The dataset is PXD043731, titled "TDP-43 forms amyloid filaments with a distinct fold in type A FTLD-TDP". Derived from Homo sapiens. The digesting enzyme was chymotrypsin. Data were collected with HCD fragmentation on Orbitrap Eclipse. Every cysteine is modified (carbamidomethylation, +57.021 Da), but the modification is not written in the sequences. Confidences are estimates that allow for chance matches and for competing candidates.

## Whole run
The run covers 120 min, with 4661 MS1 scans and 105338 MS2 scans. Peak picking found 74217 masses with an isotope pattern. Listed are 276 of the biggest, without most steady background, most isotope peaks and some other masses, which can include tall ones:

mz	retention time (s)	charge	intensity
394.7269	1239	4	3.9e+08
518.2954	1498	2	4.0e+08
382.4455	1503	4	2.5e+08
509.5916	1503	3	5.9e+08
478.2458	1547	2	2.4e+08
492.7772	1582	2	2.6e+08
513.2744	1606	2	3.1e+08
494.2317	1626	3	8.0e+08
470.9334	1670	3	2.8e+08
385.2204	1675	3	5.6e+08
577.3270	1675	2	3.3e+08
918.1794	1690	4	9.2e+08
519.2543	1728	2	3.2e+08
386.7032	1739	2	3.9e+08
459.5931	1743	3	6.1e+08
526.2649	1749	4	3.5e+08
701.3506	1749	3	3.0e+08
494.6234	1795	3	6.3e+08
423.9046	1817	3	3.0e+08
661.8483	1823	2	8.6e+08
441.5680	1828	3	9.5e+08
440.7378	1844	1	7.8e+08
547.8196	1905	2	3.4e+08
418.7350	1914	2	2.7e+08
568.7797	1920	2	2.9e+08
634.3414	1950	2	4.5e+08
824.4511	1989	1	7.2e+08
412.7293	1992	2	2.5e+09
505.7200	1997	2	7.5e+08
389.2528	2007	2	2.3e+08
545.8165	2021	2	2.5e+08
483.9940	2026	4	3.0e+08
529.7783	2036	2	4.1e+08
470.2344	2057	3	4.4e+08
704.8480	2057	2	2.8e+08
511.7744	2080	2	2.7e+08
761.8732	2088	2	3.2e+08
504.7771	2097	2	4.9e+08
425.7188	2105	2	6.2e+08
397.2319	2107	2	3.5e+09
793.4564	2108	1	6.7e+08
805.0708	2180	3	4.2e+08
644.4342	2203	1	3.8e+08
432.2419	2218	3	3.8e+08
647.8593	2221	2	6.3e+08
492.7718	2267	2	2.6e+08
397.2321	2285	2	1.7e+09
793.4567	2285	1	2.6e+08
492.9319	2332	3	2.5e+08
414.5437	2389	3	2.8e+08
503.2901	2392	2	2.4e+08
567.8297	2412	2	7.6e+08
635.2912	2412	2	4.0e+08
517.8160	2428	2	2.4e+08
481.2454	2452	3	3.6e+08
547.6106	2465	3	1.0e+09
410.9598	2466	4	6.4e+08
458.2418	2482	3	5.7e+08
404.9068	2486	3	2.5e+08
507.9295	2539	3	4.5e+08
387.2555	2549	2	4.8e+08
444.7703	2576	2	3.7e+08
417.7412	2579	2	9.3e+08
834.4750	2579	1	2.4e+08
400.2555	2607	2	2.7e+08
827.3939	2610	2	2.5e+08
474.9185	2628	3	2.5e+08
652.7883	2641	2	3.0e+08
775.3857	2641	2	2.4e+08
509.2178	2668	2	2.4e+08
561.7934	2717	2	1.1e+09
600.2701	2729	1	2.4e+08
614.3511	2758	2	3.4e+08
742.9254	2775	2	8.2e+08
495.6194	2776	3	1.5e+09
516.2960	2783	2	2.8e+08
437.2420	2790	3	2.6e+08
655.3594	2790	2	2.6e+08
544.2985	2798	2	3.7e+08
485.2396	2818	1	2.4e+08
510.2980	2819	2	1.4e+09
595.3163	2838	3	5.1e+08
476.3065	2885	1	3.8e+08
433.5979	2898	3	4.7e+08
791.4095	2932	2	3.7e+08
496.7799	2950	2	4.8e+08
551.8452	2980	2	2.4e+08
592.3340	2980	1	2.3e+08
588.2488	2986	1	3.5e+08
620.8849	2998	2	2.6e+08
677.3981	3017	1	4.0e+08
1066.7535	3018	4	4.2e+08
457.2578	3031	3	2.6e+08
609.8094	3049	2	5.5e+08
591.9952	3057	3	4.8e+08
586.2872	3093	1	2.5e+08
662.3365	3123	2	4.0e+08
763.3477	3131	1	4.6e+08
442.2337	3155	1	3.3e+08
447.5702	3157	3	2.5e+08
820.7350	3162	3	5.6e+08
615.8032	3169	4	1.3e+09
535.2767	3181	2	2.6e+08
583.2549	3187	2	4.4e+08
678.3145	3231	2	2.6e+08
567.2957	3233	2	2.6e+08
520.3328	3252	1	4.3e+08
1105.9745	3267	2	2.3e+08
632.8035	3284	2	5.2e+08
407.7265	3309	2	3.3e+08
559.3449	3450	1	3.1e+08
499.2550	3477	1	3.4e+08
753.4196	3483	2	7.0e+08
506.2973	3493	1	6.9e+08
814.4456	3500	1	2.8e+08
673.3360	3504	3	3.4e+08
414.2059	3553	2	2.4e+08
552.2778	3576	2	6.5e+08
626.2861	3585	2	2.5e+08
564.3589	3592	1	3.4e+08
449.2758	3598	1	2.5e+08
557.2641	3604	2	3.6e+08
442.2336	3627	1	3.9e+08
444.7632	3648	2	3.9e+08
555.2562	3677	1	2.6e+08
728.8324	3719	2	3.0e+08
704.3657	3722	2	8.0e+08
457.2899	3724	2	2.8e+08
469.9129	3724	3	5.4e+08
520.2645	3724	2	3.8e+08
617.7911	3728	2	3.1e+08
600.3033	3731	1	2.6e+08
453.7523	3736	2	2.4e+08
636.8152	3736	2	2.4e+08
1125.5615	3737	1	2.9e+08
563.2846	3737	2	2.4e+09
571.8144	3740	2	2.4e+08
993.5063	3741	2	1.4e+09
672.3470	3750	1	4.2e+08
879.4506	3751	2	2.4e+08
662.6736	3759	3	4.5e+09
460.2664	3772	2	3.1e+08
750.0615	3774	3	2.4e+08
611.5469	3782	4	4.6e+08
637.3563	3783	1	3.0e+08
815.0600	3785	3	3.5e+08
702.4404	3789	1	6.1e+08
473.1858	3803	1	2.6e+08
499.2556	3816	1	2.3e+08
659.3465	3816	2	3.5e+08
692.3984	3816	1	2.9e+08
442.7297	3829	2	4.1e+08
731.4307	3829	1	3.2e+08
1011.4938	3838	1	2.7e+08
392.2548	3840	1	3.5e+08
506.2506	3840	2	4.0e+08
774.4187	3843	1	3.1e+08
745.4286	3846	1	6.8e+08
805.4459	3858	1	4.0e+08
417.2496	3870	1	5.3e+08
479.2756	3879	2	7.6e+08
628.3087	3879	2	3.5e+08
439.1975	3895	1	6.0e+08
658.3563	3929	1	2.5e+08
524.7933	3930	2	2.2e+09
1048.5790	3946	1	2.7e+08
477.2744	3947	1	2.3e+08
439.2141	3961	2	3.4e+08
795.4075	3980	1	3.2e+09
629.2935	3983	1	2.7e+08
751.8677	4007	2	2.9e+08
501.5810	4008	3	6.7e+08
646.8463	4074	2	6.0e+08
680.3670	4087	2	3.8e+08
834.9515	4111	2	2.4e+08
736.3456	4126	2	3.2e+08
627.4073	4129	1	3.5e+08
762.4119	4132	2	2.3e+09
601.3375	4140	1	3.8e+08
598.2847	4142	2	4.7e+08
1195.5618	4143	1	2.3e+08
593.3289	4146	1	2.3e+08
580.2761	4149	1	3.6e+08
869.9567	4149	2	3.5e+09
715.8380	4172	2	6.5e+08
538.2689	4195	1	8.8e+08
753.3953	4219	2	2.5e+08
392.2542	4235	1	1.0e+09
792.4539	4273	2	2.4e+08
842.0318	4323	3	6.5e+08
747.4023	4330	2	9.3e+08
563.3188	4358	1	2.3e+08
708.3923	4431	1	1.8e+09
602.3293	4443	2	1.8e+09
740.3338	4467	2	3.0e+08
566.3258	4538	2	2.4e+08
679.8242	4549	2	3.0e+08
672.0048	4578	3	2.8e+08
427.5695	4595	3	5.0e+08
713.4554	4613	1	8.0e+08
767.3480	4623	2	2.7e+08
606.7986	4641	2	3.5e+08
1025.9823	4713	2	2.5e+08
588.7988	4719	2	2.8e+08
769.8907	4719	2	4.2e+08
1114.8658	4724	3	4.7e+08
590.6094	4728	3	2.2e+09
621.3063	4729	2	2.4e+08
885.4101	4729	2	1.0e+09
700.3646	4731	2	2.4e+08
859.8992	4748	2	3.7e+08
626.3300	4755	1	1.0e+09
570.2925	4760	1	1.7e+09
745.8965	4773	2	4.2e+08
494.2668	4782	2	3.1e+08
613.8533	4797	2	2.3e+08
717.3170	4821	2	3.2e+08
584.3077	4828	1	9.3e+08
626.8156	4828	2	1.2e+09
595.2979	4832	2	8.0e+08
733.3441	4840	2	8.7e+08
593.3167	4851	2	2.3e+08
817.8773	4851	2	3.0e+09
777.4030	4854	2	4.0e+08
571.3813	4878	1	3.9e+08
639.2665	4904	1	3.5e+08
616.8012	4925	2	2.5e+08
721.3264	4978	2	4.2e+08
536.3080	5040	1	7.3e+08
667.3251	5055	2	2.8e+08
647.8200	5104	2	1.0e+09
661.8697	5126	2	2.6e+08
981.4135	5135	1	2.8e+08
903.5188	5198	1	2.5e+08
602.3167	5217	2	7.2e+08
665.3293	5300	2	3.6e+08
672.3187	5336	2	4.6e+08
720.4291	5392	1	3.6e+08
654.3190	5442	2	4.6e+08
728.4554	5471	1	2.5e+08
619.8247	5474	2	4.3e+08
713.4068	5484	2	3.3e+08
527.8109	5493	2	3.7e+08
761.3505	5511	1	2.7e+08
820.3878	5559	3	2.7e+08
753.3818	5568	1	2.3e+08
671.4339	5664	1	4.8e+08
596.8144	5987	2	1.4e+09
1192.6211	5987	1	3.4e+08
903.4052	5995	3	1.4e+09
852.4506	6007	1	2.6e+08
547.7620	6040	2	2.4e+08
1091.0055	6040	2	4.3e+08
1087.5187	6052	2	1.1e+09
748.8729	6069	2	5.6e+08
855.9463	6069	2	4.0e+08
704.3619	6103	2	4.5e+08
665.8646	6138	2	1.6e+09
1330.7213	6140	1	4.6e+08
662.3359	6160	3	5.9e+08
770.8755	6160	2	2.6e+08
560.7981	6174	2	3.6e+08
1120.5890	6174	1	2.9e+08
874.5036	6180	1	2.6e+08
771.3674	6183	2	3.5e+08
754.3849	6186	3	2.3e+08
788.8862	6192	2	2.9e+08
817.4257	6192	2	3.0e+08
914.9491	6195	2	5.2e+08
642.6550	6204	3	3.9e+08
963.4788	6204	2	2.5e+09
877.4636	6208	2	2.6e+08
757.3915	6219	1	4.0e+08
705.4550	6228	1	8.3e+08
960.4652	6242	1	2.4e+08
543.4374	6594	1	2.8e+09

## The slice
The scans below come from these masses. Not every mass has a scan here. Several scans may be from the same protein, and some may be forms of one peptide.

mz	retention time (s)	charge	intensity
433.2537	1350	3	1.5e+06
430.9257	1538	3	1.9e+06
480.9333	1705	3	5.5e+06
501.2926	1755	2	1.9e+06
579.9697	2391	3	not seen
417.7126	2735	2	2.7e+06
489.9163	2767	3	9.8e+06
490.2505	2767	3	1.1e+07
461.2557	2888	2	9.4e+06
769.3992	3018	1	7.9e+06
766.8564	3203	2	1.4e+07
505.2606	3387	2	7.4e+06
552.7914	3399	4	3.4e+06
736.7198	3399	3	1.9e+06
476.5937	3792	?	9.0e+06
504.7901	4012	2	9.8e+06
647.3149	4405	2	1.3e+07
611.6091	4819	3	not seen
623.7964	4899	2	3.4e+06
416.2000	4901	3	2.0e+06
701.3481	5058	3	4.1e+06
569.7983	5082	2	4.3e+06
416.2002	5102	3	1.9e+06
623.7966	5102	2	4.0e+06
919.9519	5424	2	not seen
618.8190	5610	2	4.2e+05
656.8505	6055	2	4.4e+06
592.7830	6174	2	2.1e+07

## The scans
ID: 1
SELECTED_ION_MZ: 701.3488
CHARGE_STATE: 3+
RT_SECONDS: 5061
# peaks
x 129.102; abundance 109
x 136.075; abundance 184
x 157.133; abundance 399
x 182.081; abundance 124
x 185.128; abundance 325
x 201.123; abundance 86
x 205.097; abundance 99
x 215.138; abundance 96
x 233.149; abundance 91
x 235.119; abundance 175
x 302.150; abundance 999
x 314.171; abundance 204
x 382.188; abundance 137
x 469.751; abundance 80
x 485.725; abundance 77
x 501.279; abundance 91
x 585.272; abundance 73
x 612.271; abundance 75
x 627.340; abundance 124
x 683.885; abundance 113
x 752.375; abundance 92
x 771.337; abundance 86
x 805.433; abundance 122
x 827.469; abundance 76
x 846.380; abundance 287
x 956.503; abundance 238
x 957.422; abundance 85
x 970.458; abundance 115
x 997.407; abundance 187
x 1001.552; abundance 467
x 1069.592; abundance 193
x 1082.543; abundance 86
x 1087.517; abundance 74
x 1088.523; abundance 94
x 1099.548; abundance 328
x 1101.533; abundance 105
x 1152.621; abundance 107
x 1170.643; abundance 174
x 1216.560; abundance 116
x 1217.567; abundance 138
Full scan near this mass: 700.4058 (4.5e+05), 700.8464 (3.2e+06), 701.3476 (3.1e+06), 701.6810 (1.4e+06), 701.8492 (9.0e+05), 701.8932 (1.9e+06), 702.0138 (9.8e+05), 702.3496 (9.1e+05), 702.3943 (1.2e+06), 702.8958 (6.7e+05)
Peptide call: ANKQDMPNAMPVSELTDKL 0.60
Fragment assignments:
b9 2+: 485.725
y9 2+: 501.279
y7: 805.433
y9: 1001.552
Apparently also in the isolation window: KATQPSLTELTTL, charge 2, m/z 701.89; its peaks: y2 233.149, b8 827.469, b9 956.503, b10 1069.592, b11 1170.643

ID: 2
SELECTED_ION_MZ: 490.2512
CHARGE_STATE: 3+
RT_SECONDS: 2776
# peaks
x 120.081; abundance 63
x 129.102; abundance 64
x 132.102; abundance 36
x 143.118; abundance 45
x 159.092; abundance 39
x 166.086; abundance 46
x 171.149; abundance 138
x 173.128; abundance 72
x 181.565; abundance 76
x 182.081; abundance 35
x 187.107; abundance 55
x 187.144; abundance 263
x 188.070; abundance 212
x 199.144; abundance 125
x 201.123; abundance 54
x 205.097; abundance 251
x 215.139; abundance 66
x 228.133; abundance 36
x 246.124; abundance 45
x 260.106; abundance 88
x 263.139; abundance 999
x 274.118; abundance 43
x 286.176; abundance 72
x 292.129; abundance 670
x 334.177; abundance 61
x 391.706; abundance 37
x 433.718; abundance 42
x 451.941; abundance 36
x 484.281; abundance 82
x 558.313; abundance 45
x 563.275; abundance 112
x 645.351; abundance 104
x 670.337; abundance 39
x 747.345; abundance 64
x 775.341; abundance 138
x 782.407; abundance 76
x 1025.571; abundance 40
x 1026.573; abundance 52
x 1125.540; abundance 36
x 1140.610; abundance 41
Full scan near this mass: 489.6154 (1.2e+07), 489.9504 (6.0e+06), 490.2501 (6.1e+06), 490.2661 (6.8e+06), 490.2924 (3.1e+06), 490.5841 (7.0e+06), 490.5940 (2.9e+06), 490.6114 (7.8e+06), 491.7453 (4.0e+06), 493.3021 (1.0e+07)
Peptide call: GATIDVEHSHVRF via the M+1 peak 0.90
Fragment assignments:
Imm-F: 120.081
y1: 166.086
y6 2+: 391.706
y4: 558.313
y9 2+: 563.275
y5: 645.351
y11 2+: 670.337
y6: 782.407
y9: 1125.540

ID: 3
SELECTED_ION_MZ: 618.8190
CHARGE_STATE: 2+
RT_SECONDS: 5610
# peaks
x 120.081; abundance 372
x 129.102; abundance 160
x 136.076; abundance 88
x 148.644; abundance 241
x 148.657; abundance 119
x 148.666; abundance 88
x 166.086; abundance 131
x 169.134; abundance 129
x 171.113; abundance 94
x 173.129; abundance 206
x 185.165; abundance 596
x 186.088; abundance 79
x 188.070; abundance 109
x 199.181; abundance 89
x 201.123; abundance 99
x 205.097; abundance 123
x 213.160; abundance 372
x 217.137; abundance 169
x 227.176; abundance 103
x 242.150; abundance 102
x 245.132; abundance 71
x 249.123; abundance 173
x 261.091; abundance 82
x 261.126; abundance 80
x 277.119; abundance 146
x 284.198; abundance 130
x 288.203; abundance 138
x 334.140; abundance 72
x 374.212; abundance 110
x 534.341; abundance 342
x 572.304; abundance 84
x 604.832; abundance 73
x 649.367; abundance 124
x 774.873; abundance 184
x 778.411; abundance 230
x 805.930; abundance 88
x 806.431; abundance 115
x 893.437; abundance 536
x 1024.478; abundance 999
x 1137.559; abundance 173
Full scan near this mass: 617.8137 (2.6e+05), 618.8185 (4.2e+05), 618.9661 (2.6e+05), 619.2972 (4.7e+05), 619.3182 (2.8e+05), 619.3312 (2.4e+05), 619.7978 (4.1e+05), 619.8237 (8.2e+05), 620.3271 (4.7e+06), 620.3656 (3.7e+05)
Peptide call: VLMDEDVRIF 0.99
Fragment assignments:
Imm-F: 120.081
y1: 166.086
a2: 185.165
b2: 213.160
int LM-CO: 217.137
int LM: 245.132
y4: 534.341
y5: 649.367
y6: 778.411
y7: 893.437
y8: 1024.478
y9: 1137.559

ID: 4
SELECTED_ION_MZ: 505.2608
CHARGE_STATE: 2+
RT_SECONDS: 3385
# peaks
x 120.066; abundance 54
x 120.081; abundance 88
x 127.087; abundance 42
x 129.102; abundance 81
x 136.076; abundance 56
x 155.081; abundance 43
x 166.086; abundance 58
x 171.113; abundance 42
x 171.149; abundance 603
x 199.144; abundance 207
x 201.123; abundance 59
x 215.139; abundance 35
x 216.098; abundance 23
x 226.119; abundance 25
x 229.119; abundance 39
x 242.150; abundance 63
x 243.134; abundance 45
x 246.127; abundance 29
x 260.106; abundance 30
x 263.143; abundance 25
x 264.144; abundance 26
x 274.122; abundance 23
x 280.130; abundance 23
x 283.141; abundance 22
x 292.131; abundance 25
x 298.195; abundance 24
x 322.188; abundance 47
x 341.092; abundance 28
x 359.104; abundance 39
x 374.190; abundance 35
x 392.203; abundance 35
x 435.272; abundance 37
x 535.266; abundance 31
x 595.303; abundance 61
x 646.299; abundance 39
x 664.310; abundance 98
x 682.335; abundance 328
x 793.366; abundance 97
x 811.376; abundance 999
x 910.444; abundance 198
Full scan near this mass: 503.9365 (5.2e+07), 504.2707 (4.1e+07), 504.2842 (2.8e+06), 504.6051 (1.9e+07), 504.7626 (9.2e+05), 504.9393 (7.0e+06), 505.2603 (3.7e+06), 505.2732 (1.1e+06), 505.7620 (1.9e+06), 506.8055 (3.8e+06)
Peptide call: VVESCIRF 0.99
Fragment assignments:
Imm-F: 120.081
y1: 166.086
a2: 171.149
b2: 199.144
int VE-CO: 201.123
int VE: 229.119
int CI-CO: 246.127
int CI: 274.122
y2: 322.188
y3: 435.272
y4: 595.303
y5: 682.335
y6-H2O: 793.366
y6: 811.376
y7: 910.444

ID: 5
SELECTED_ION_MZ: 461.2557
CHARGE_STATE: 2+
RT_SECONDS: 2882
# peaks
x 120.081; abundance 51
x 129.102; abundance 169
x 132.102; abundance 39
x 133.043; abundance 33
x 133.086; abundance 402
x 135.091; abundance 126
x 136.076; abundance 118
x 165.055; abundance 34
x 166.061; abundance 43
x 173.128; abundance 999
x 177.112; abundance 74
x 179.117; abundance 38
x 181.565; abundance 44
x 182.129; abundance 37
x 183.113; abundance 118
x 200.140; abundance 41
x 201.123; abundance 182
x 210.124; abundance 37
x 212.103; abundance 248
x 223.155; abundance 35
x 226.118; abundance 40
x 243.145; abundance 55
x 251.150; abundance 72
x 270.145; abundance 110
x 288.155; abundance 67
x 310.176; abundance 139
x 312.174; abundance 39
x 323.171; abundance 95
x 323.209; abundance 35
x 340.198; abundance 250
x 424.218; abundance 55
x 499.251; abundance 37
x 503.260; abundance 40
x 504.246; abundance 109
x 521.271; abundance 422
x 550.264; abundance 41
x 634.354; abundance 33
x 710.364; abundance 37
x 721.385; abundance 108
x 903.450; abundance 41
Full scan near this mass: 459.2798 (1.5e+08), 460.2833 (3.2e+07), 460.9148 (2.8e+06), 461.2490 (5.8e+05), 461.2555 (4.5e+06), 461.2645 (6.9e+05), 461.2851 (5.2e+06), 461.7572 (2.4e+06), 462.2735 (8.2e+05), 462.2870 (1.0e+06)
Peptide call: SISLPNKY 0.99
Fragment assignments:
Imm-Y: 136.076
a2: 173.128
b2-H2O: 183.113
b2: 201.123
int PN: 212.103
int NK: 243.145
b3-H2O: 270.145
b3: 288.155
y2: 310.176
int PNK: 340.198
y3: 424.218
y4-H2O: 503.260
y4-NH3: 504.246
y4: 521.271
y5: 634.354
y6: 721.385

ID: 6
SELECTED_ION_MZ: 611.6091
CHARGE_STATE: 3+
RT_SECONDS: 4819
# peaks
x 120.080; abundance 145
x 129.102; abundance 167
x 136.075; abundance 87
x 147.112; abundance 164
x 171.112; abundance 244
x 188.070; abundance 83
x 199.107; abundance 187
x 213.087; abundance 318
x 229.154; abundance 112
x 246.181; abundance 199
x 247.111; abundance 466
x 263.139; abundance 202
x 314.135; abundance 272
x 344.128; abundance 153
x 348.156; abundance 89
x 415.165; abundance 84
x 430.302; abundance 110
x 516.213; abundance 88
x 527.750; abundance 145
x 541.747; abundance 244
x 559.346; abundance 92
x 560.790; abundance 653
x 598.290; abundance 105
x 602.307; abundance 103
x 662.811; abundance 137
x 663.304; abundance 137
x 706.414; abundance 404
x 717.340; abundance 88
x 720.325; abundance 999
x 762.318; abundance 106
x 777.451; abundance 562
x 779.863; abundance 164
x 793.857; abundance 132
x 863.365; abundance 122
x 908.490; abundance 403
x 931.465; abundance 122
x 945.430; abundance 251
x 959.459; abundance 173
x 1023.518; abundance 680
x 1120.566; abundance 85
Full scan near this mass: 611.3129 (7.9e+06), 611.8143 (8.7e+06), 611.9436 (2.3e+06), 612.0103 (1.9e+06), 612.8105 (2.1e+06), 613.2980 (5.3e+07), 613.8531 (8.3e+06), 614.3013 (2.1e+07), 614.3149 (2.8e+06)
Peptide call: TVRAECPMHLEDFPM 0.99
Fragment assignments:
Imm-F: 120.080
y2: 247.111
b9 2+: 541.747
b10 2+: 598.290
b11 2+: 662.811
b6: 717.340
b12 2+: 720.325
b13 2+: 793.857
b8: 945.430

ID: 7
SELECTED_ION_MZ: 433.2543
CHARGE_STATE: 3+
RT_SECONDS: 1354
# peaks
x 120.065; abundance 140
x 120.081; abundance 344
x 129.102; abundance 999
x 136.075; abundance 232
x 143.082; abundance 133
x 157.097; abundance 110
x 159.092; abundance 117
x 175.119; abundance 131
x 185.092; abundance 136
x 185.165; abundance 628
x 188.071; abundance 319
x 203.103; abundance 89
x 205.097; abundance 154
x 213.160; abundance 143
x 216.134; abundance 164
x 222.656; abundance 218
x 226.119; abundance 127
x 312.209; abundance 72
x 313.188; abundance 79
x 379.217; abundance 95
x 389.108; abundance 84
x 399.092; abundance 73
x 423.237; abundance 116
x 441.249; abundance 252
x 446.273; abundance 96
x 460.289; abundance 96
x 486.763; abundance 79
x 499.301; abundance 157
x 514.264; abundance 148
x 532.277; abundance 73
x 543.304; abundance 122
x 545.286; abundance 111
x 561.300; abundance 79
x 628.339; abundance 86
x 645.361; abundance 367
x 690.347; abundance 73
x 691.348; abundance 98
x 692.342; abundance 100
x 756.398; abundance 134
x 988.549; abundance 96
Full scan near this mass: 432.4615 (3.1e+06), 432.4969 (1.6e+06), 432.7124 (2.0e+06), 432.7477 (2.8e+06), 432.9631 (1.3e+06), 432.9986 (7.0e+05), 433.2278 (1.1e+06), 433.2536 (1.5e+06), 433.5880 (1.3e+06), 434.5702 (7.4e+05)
Peptide call: VLPSKQPSSNKL 0.90
Fragment assignments:
a2: 185.165
b2: 213.160
int PSK: 313.188
int PSKQ: 441.249
int PSSNK: 514.264
y10 2+: 543.304
y6-NH3: 628.339
y6: 645.361
y7-NH3: 756.398
y9: 988.549

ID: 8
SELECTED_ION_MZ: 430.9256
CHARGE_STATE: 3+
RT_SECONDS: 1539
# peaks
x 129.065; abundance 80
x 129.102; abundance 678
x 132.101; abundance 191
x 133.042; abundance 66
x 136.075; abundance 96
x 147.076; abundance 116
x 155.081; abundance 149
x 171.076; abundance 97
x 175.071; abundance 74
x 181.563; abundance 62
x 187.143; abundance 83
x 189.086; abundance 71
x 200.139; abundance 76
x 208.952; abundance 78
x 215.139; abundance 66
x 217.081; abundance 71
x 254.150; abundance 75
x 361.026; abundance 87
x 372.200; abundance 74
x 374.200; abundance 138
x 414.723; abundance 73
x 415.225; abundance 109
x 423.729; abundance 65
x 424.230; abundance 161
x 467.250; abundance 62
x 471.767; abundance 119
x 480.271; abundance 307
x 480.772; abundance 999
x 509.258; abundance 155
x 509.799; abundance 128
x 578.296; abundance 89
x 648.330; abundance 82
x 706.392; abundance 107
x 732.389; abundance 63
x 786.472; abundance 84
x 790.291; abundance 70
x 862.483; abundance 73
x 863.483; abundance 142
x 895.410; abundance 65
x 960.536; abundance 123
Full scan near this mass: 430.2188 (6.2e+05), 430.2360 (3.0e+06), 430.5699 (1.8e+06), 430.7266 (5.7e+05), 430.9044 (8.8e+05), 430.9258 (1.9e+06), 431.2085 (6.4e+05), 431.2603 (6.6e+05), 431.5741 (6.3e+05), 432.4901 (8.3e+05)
Peptide call: SSAKIKLKSSEL 0.55
Fragment assignments:
y1: 132.101
a2: 147.076
b2: 175.071
b4: 374.200
y7-H2O: 786.472

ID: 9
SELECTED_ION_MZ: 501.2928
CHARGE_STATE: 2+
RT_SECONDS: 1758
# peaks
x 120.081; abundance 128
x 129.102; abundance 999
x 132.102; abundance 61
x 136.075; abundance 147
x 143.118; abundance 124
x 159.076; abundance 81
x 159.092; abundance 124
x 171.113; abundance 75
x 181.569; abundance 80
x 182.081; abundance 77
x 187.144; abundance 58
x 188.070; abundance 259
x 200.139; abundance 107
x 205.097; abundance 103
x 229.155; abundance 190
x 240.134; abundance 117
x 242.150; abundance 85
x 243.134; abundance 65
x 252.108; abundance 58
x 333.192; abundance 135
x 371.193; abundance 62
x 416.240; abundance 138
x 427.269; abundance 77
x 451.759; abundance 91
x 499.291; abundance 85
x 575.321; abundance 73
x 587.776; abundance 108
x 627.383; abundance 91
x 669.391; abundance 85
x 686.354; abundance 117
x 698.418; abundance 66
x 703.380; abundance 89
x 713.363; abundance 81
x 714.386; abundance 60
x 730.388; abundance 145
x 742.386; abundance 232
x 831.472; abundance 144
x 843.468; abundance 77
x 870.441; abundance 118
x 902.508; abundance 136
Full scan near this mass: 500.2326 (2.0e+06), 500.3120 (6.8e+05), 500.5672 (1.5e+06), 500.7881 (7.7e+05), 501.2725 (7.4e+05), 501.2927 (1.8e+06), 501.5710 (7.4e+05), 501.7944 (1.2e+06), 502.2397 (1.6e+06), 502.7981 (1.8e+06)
Peptide call: VAKQLEKW 0.99
Fragment assignments:
a2: 143.118
Imm-W: 159.092
b2: 171.113
y1: 205.097
y2: 333.192
int QLE: 371.193
y6 2+: 416.240
b4: 427.269
y7 2+: 451.759
int KQLE: 499.291
y4: 575.321
b6: 669.391
y5-NH3: 686.354
y5: 703.380
y6: 831.472
y7: 902.508

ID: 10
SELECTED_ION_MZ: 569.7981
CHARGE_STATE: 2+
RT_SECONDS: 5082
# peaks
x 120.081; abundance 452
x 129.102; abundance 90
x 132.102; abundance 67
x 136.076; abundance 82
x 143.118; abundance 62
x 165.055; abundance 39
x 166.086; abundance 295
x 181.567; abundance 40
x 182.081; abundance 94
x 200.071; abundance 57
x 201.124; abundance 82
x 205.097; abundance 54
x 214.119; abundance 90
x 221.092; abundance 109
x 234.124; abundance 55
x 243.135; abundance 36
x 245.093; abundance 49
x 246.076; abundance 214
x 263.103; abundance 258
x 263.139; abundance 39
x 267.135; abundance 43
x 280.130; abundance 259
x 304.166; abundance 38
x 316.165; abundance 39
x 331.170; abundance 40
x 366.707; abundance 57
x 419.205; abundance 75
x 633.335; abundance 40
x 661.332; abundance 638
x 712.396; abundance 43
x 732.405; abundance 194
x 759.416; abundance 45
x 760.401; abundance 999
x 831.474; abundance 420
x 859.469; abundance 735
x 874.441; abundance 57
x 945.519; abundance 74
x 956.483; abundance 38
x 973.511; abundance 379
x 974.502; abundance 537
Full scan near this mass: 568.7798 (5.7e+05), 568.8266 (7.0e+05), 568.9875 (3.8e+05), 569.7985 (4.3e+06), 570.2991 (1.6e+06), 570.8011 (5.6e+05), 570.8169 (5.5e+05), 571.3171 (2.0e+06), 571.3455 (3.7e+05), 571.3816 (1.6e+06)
Peptide call: FDRIEVVNF 0.99
Fragment assignments:
Imm-F: 120.081
y1: 166.086
int VN: 214.119
int IE: 243.135
b2-H2O: 245.093
b2: 263.103
y2: 280.130
b5 2+: 331.170
b3: 419.205
a5: 633.335
b5: 661.332
a6: 732.405
b6: 760.401
a7: 831.474
b7: 859.469
a8: 945.519
b8-NH3: 956.483
b8: 973.511
y8-NH3: 974.502

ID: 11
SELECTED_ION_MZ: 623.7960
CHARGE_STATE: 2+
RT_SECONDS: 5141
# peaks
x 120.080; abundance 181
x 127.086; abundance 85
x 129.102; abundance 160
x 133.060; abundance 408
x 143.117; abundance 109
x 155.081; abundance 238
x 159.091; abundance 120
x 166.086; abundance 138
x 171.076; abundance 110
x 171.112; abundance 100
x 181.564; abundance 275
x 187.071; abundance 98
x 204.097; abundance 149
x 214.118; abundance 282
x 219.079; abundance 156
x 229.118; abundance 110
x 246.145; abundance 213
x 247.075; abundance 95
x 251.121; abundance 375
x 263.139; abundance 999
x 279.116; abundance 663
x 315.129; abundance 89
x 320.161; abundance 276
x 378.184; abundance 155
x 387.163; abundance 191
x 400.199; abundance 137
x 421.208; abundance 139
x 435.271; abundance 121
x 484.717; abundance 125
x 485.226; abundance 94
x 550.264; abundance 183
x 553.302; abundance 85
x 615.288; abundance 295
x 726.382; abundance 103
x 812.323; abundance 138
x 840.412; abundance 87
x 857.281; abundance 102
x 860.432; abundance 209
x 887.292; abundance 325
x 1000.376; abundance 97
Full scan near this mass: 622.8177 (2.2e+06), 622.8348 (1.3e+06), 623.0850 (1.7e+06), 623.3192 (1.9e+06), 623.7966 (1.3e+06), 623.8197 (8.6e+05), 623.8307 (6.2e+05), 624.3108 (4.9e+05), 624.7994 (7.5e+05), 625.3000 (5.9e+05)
Peptide call: RDDFYDRLF 0.99
Fragment assignments:
Imm-F: 120.080
y1: 166.086
b3: 387.163
y3: 435.271
b7 2+: 484.717
precursor-NH3 2+: 615.288
b6: 812.323
y6: 860.432

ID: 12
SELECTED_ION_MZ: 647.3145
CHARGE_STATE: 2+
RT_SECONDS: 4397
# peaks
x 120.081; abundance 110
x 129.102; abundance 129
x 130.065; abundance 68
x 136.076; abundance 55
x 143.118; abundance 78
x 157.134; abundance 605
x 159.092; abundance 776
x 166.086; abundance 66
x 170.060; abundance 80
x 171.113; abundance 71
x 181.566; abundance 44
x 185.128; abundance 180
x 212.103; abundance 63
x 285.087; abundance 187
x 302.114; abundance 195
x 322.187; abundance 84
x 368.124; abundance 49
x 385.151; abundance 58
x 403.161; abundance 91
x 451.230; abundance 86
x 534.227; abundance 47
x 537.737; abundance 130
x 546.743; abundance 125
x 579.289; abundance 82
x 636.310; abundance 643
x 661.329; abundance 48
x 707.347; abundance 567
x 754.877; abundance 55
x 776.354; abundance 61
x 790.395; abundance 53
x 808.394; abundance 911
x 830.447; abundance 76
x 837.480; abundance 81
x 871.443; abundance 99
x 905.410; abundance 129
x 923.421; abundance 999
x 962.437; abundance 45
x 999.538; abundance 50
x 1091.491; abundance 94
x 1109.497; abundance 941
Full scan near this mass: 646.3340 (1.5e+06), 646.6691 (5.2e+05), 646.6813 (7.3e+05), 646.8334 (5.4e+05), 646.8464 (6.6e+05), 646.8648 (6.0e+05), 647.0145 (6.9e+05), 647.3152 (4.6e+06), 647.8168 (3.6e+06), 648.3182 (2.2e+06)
Peptide call: AIWDTAGQERF 0.99
Fragment assignments:
Imm-F: 120.081
a2: 157.134
Imm-W: 159.092
y1: 166.086
b2: 185.128
int WD: 302.114
y2: 322.187
int WDT-H2O: 385.151
int WDT: 403.161
y3: 451.230
y9-NH3 2+: 546.743
y4: 579.289
y5: 636.310
y6: 707.347
y7: 808.394
y8-H2O: 905.410
y8: 923.421
y9-H2O: 1091.491
y9: 1109.497

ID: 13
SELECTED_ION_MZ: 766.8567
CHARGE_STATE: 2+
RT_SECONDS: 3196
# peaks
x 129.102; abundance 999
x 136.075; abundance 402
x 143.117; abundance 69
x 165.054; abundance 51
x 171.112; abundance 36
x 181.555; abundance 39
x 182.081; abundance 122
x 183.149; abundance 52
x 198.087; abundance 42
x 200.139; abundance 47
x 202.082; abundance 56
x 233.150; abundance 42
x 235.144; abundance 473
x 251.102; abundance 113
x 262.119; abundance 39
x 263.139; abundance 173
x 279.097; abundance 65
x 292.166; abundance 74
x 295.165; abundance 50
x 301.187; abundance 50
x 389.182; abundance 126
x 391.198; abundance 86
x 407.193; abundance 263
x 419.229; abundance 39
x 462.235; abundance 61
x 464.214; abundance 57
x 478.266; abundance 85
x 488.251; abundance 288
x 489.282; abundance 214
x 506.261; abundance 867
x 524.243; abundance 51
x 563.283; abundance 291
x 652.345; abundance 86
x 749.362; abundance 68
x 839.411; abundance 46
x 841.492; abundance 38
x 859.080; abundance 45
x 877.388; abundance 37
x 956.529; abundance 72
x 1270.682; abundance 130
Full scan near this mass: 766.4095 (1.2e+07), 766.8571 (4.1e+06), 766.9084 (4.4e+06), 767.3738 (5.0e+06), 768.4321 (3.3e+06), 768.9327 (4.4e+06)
Peptide call: YVQATCATQGTGLY 0.90
Fragment assignments:
Imm-Y: 136.075
y1: 182.081
a2: 235.144
b2: 263.139
y2: 295.165
b3: 391.198
b4: 462.235
b5: 563.283
b8-H2O: 877.388

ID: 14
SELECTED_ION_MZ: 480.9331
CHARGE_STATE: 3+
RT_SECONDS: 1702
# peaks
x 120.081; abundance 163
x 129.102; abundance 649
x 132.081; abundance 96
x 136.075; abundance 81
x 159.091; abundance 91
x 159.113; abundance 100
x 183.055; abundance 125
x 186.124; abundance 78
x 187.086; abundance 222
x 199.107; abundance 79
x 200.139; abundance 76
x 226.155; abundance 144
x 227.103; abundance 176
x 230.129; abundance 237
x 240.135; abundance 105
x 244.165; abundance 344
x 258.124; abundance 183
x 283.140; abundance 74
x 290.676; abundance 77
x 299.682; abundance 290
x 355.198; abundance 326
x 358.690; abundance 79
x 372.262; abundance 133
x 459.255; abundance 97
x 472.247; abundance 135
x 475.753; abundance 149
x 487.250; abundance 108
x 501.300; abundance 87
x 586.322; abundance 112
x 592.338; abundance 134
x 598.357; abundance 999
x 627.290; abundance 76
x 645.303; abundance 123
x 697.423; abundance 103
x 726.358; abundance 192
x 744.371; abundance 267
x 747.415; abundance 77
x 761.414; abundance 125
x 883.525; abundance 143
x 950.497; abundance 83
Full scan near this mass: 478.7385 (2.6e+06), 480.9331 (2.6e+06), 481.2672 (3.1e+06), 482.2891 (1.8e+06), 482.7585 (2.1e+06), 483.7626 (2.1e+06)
Peptide call: AWDGKSVVPEKPK 0.99
Fragment assignments:
y1-H2O: 129.102
Imm-W: 159.091
int GK: 186.124
int PE-CO: 199.107
y2-H2O: 226.155
int PE: 227.103
a2: 230.129
y2: 244.165
b2: 258.124
y5-H2O 2+: 290.676
y5 2+: 299.682
int PEK: 355.198
y3: 372.262
y4: 501.300
y11 2+: 592.338
y5: 598.357
b6-H2O: 627.290
b6: 645.303
y6: 697.423
b7-H2O: 726.358
b7: 744.371
y8: 883.525

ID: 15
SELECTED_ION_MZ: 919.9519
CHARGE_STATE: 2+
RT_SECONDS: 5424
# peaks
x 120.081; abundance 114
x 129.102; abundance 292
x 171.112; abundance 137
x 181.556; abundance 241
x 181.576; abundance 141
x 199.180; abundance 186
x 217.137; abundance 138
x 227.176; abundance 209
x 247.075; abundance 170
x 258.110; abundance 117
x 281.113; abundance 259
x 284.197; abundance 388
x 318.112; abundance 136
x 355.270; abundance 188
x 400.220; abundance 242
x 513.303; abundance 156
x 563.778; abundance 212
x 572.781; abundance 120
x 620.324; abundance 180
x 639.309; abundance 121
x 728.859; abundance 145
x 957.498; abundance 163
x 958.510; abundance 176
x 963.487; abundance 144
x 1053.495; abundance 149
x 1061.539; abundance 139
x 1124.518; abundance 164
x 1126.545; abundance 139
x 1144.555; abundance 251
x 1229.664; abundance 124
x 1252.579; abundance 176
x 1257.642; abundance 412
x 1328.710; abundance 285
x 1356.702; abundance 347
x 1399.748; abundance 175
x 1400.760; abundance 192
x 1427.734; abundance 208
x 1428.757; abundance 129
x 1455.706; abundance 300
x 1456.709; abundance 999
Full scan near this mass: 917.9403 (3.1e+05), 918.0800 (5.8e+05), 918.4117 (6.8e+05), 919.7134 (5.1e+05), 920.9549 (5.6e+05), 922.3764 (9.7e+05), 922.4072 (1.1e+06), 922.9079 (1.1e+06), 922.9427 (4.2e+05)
Peptide call: STPVRSVSENSLVAMDF 0.90
Fragment assignments:
Imm-F: 120.081
y2: 281.113
int LVA: 284.197
int AMD: 318.112
b11-H2O 2+: 563.778
b11 2+: 572.781
b12-H2O 2+: 620.324
b11-H2O: 1126.545
b11: 1144.555
b12: 1257.642
a13: 1328.710
b13: 1356.702
a14: 1399.748
a14 iso1: 1400.760
b14: 1427.734

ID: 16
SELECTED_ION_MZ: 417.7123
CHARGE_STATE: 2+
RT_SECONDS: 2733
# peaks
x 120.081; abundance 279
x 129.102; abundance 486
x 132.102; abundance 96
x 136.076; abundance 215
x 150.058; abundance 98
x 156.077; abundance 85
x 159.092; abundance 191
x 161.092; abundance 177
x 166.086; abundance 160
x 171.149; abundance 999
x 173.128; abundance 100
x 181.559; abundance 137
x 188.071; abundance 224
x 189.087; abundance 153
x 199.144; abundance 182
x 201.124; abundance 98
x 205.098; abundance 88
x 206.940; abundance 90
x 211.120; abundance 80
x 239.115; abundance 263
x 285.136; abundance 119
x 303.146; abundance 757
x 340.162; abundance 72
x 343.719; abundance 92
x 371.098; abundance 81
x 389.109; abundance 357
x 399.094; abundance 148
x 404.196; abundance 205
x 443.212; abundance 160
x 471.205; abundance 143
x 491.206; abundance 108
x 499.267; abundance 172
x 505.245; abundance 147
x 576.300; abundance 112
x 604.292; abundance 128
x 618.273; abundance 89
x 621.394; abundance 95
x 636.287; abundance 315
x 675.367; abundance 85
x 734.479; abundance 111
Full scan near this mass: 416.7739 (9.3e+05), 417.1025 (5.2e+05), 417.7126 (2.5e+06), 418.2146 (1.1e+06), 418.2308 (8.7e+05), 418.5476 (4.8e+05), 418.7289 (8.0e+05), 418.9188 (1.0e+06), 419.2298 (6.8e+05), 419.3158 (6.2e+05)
Peptide call: VVMTTHF 0.99
Fragment assignments:
Imm-F: 120.081
y1: 166.086
a2: 171.149
b2: 199.144
int TH-CO: 211.120
int TH: 239.115
y2-H2O: 285.136
y2: 303.146
int TTH: 340.162
y3: 404.196
int MTTH: 471.205
y4: 505.245
y5-H2O: 618.273
y5: 636.287

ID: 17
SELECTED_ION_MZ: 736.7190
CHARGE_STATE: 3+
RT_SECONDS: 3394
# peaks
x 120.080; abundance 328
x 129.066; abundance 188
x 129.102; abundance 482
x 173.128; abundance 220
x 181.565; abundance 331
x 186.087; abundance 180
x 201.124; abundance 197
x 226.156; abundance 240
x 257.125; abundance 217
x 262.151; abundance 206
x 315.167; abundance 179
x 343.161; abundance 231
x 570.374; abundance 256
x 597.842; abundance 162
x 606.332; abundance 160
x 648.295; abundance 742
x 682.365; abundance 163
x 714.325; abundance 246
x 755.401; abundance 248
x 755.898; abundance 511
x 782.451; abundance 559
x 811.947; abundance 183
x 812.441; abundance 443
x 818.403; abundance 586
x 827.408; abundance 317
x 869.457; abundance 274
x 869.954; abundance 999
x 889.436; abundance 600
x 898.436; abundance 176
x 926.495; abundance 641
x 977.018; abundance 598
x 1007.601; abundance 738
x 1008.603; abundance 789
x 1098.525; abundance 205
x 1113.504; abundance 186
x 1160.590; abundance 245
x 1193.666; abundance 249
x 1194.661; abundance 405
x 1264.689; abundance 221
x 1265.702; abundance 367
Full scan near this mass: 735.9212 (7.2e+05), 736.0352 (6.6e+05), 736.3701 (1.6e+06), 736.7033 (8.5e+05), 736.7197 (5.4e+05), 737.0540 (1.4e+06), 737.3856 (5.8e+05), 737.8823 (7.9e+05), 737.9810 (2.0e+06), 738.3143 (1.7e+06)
Peptide call: AGQTLDINMAGEPKPDRPKGL 0.99
Fragment assignments:
b2: 129.066
b3: 257.125
int DIN: 343.161
y5: 570.374
y14 2+: 755.401
y7: 782.451
y15 2+: 811.947
y16 2+: 869.457
b17-NH3 2+: 889.436
y9: 1007.601
y9 iso1: 1008.603
y11: 1193.666
y12: 1264.689

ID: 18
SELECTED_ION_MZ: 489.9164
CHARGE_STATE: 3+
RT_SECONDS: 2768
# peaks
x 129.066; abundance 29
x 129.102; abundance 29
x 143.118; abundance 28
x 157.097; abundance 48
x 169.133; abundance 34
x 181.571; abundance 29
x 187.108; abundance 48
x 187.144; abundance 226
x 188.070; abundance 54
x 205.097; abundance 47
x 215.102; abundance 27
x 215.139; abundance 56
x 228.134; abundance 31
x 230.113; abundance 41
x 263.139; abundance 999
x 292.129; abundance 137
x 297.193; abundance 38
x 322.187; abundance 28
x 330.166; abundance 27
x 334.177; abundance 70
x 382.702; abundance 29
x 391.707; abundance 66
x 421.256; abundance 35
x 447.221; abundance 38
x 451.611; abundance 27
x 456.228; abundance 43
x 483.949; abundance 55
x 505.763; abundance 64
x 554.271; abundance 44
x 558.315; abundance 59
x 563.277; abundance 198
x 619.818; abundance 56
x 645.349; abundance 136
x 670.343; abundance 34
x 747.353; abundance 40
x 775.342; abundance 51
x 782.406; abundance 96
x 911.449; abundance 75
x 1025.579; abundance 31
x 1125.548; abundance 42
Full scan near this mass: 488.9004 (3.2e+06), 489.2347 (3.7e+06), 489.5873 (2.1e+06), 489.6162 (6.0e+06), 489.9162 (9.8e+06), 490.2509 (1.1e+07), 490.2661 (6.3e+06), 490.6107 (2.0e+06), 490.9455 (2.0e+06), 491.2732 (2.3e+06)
Peptide call: GATIDVEHSHVRF 0.99
Fragment assignments:
b2: 129.066
b3: 230.113
y2: 322.187
int TID: 330.166
y6-H2O 2+: 382.702
y6 2+: 391.707
y3: 421.256
y7-H2O 2+: 447.221
y7 2+: 456.228
y8 2+: 505.763
y9-H2O 2+: 554.271
y4: 558.315
y9 2+: 563.277
y10 2+: 619.818
y5: 645.349
y11 2+: 670.343
y6: 782.406
y7: 911.449
y9: 1125.548

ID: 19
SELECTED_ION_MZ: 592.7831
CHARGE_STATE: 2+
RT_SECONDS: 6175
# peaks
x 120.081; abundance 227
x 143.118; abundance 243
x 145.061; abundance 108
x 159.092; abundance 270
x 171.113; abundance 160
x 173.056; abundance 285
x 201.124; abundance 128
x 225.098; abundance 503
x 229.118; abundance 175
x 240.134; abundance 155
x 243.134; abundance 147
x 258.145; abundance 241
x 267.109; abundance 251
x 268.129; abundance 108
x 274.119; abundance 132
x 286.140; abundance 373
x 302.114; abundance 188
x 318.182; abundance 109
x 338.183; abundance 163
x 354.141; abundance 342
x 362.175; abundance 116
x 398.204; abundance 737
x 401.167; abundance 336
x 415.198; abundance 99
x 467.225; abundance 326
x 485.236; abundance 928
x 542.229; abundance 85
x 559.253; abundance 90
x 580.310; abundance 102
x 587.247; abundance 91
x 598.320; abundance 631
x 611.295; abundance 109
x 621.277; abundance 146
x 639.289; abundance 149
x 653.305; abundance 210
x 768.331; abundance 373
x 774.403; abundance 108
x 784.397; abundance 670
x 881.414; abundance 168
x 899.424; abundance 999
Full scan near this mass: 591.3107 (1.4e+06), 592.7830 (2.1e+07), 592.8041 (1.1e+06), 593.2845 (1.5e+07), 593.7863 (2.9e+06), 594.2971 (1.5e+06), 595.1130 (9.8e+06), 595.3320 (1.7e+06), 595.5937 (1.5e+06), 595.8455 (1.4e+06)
Peptide call: DGLDWLSHEL 0.99
Fragment assignments:
int GL-CO: 143.118
a2: 145.061
Imm-W: 159.092
int GL: 171.113
b2: 173.056
int LS: 201.124
int SH: 225.098
int LD: 229.118
y2-H2O: 243.134
a3: 258.145
int HE: 267.109
b3-H2O: 268.129
int DW-CO: 274.119
b3: 286.140
int DW: 302.114
int LSH: 338.183
int SHE: 354.141
y3: 398.204
b4: 401.167
int LDW: 415.198
y4-H2O: 467.225
y4: 485.236
a5: 559.253
y5-H2O: 580.310
b5: 587.247
y5: 598.320
y6: 784.397
y7-H2O: 881.414
y7: 899.424

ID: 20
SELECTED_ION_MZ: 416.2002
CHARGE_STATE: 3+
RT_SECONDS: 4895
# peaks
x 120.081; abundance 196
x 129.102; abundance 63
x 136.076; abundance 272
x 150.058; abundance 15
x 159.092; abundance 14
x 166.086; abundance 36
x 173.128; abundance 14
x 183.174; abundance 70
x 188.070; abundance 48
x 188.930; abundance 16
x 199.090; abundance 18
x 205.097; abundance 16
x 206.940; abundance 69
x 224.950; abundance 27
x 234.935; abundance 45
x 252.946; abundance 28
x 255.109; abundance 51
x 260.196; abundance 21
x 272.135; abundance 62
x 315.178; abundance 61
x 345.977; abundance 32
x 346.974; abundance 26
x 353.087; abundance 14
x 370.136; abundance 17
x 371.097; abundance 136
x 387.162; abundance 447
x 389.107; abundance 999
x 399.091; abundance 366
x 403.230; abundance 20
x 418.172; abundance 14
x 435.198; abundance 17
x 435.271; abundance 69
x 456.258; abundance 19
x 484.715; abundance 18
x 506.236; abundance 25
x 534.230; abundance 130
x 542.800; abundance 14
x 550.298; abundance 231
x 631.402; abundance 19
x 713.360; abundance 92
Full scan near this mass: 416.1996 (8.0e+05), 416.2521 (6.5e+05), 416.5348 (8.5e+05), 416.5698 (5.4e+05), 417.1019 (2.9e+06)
The same neutral mass as scan 11, in a different charge state, but 4 min earlier. Shared peaks include scan 11's b3, b7 2+, y1 and y3.
Peptide call: RDDFYDRLF 0.99
Fragment assignments:
Imm-F: 120.081
Imm-Y: 136.076
y1: 166.086
b2-NH3: 255.109
b2: 272.135
b3-NH3: 370.136
b3: 387.162
int YDR: 435.198
y3: 435.271
b7 2+: 484.715
a4: 506.236
b4: 534.230
y4: 550.298
y5: 713.360

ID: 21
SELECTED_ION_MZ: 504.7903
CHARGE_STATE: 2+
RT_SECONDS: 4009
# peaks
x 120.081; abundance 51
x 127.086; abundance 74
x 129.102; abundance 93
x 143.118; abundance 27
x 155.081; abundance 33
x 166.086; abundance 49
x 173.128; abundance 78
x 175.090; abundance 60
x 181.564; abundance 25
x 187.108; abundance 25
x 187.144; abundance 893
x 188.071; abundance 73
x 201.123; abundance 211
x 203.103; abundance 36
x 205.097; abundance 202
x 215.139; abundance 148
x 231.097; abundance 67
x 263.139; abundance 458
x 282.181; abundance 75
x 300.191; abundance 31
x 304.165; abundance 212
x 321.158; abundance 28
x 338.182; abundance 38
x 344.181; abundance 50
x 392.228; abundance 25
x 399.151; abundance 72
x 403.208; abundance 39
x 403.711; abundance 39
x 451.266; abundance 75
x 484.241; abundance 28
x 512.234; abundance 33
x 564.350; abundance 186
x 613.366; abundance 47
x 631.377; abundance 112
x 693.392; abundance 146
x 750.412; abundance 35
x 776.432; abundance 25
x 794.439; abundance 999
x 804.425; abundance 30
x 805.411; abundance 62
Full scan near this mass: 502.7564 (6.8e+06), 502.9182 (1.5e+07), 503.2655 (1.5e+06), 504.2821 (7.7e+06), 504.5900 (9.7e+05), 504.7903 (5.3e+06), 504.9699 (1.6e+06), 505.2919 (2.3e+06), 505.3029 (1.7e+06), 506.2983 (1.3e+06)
Peptide call: TITEIIRY 0.99
Fragment assignments:
a2: 187.144
int TE-CO: 203.103
b2: 215.139
int TE: 231.097
y2-NH3: 321.158
y2: 338.182
int ITE: 344.181
y3: 451.266
y4: 564.350
y5: 693.392
y6-H2O: 776.432
y6: 794.439

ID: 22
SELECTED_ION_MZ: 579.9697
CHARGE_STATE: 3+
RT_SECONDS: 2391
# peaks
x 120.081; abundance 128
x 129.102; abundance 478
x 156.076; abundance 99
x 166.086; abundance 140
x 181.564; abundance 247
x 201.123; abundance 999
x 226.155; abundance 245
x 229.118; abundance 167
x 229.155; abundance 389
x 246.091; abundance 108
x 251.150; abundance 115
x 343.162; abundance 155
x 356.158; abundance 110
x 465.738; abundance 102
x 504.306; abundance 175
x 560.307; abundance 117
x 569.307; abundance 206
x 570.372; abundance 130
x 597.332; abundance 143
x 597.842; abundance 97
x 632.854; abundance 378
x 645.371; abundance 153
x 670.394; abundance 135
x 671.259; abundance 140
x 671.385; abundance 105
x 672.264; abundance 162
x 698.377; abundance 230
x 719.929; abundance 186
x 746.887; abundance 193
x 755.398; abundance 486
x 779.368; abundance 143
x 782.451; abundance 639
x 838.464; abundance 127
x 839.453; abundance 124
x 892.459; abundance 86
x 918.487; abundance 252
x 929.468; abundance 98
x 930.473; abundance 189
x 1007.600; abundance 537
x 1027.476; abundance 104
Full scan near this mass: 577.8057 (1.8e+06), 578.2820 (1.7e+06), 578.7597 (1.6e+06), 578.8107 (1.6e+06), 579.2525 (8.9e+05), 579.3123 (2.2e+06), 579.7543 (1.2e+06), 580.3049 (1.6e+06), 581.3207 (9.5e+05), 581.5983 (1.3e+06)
Compared with scan 17, this peptide measures about 470.25 Da lighter. The peaks in common include scan 17's y5, y7, y9 and y14 2+.
Peptide call: DINMAGEPKPDRPKGL 0.90
Fragment assignments:
a2: 201.123
int PK: 226.155
b2: 229.118
int NM: 246.091
b3: 343.162
y9 2+: 504.306
y10-NH3 2+: 560.307
y5: 570.372
y11 2+: 597.332
y12 2+: 632.854
y13 2+: 698.377
y14-NH3 2+: 746.887
y14 2+: 755.398
y7: 782.451
y9: 1007.600

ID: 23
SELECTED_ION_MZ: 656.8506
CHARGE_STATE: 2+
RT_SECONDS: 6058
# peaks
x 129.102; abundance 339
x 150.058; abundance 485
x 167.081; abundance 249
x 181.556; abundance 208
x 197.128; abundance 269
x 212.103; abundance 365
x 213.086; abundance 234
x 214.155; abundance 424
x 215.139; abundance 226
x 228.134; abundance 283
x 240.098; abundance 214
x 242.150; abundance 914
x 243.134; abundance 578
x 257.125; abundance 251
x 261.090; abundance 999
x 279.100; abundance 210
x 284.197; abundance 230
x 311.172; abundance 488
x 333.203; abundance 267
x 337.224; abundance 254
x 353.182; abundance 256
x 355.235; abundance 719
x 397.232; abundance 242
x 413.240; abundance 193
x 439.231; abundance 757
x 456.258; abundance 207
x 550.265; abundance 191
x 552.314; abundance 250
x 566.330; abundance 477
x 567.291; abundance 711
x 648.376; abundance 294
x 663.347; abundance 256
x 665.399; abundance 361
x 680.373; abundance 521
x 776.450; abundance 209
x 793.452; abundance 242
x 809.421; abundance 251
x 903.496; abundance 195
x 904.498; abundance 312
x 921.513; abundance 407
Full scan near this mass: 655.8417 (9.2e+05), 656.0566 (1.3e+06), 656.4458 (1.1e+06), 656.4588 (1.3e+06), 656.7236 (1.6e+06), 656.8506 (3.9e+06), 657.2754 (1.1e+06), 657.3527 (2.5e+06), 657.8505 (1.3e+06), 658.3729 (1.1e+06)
Peptide call: QLIPNVQQLEM 0.99
Fragment assignments:
y1: 150.058
int PN: 212.103
a2: 214.155
int LE-CO: 215.139
int VQ: 228.134
b2: 242.150
int LE: 243.134
int QQ: 257.125
y2-H2O: 261.090
y2: 279.100
int PNV: 311.172
b3-H2O: 337.224
b3: 355.235
int PNVQ: 439.231
b5: 566.330
int PNVQQ: 567.291
b6-NH3: 648.376
b6: 665.399
int PNVQQL: 680.373
b7: 793.452
b8-H2O: 903.496
b8-NH3: 904.498
b8: 921.513

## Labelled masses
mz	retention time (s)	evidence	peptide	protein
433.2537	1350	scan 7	VLPSKQPSSNKL	MTARC2
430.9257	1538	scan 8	SSAKIKLKSSEL (uncertain)	RALY, if the peptide is right
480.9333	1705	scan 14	AWDGKSVVPEKPK	GABRA1
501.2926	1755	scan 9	VAKQLEKW	RICTOR
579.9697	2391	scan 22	DINMAGEPKPDRPKGL	RALY
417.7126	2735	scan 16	VVMTTHF	GABRA1 (or a close relative)
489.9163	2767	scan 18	GATIDVEHSHVRF	RRAGA
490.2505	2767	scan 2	GATIDVEHSHVRF via the M+1 peak	RRAGA
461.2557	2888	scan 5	SISLPNKY	HACD2
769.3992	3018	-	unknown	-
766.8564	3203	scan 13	YVQATCATQGTGLY	ARF5 (or a close relative)
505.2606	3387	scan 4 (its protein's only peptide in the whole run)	VVESCIRF	SRGAP2 (or a close relative) (rests on one peptide)
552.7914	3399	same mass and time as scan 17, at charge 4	AGQTLDINMAGEPKPDRPKGL	RALY
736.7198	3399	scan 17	AGQTLDINMAGEPKPDRPKGL	RALY
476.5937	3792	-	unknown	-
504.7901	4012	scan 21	TITEIIRY	HACD2
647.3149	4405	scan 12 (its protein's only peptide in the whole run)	AIWDTAGQERF	RAB21 (or a close relative) (rests on one peptide)
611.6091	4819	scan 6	TVRAECPMHLEDFPM	GABRA1
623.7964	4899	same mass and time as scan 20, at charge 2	RDDFYDRLF	RALY
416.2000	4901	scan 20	RDDFYDRLF	RALY
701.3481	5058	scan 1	ANKQDMPNAMPVSELTDKL (uncertain)	ARF5, if the peptide is right
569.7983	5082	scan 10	FDRIEVVNF	ERLIN2
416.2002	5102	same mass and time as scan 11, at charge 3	RDDFYDRLF	RALY
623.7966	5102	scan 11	RDDFYDRLF	RALY
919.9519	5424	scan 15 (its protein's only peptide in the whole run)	STPVRSVSENSLVAMDF	GRB10 (rests on one peptide)
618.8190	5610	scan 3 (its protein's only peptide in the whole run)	VLMDEDVRIF	NCF4 (rests on one peptide)
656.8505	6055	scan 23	QLIPNVQQLEM	RRAGA (or a close relative)
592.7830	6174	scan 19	DGLDWLSHEL	ARF5

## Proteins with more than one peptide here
- Scans 2, 18 and 23: 2 peptides of Ras-related GTP-binding protein A (RRAGA, Q7L523). These scans cover residues 40-52 and 179-189 of its 313 residues. 1 of the peptides could also come from a close relative.
- Scans 5 and 21: 2 peptides of Very-long-chain (3R)-3-hydroxyacyl-CoA dehydratase 2 (HACD2, Q6Y1H2). These scans cover residues 142-149 and 201-208 of its 254 residues.
- Scans 6, 14 and 16: 3 peptides of Gamma-aminobutyric acid receptor subunit alpha-1 (GABRA1, P14867). These scans cover residues 161-175, 238-244 and 343-355 of its 456 residues. 1 of the peptides could also come from a close relative.
- Scans 11, 17, 20 and 22: 3 peptides of RNA-binding protein Raly (RALY, Q9UKM9). These scans cover residues 81-101 and 120-128 of its 306 residues. Scan 8 may belong here too.
- Scans 13 and 19: 2 peptides of ADP-ribosylation factor 5 (ARF5, P84085). These scans cover residues 154-177 of its 180 residues. 1 of the peptides could also come from a close relative. Scan 1 may belong here too.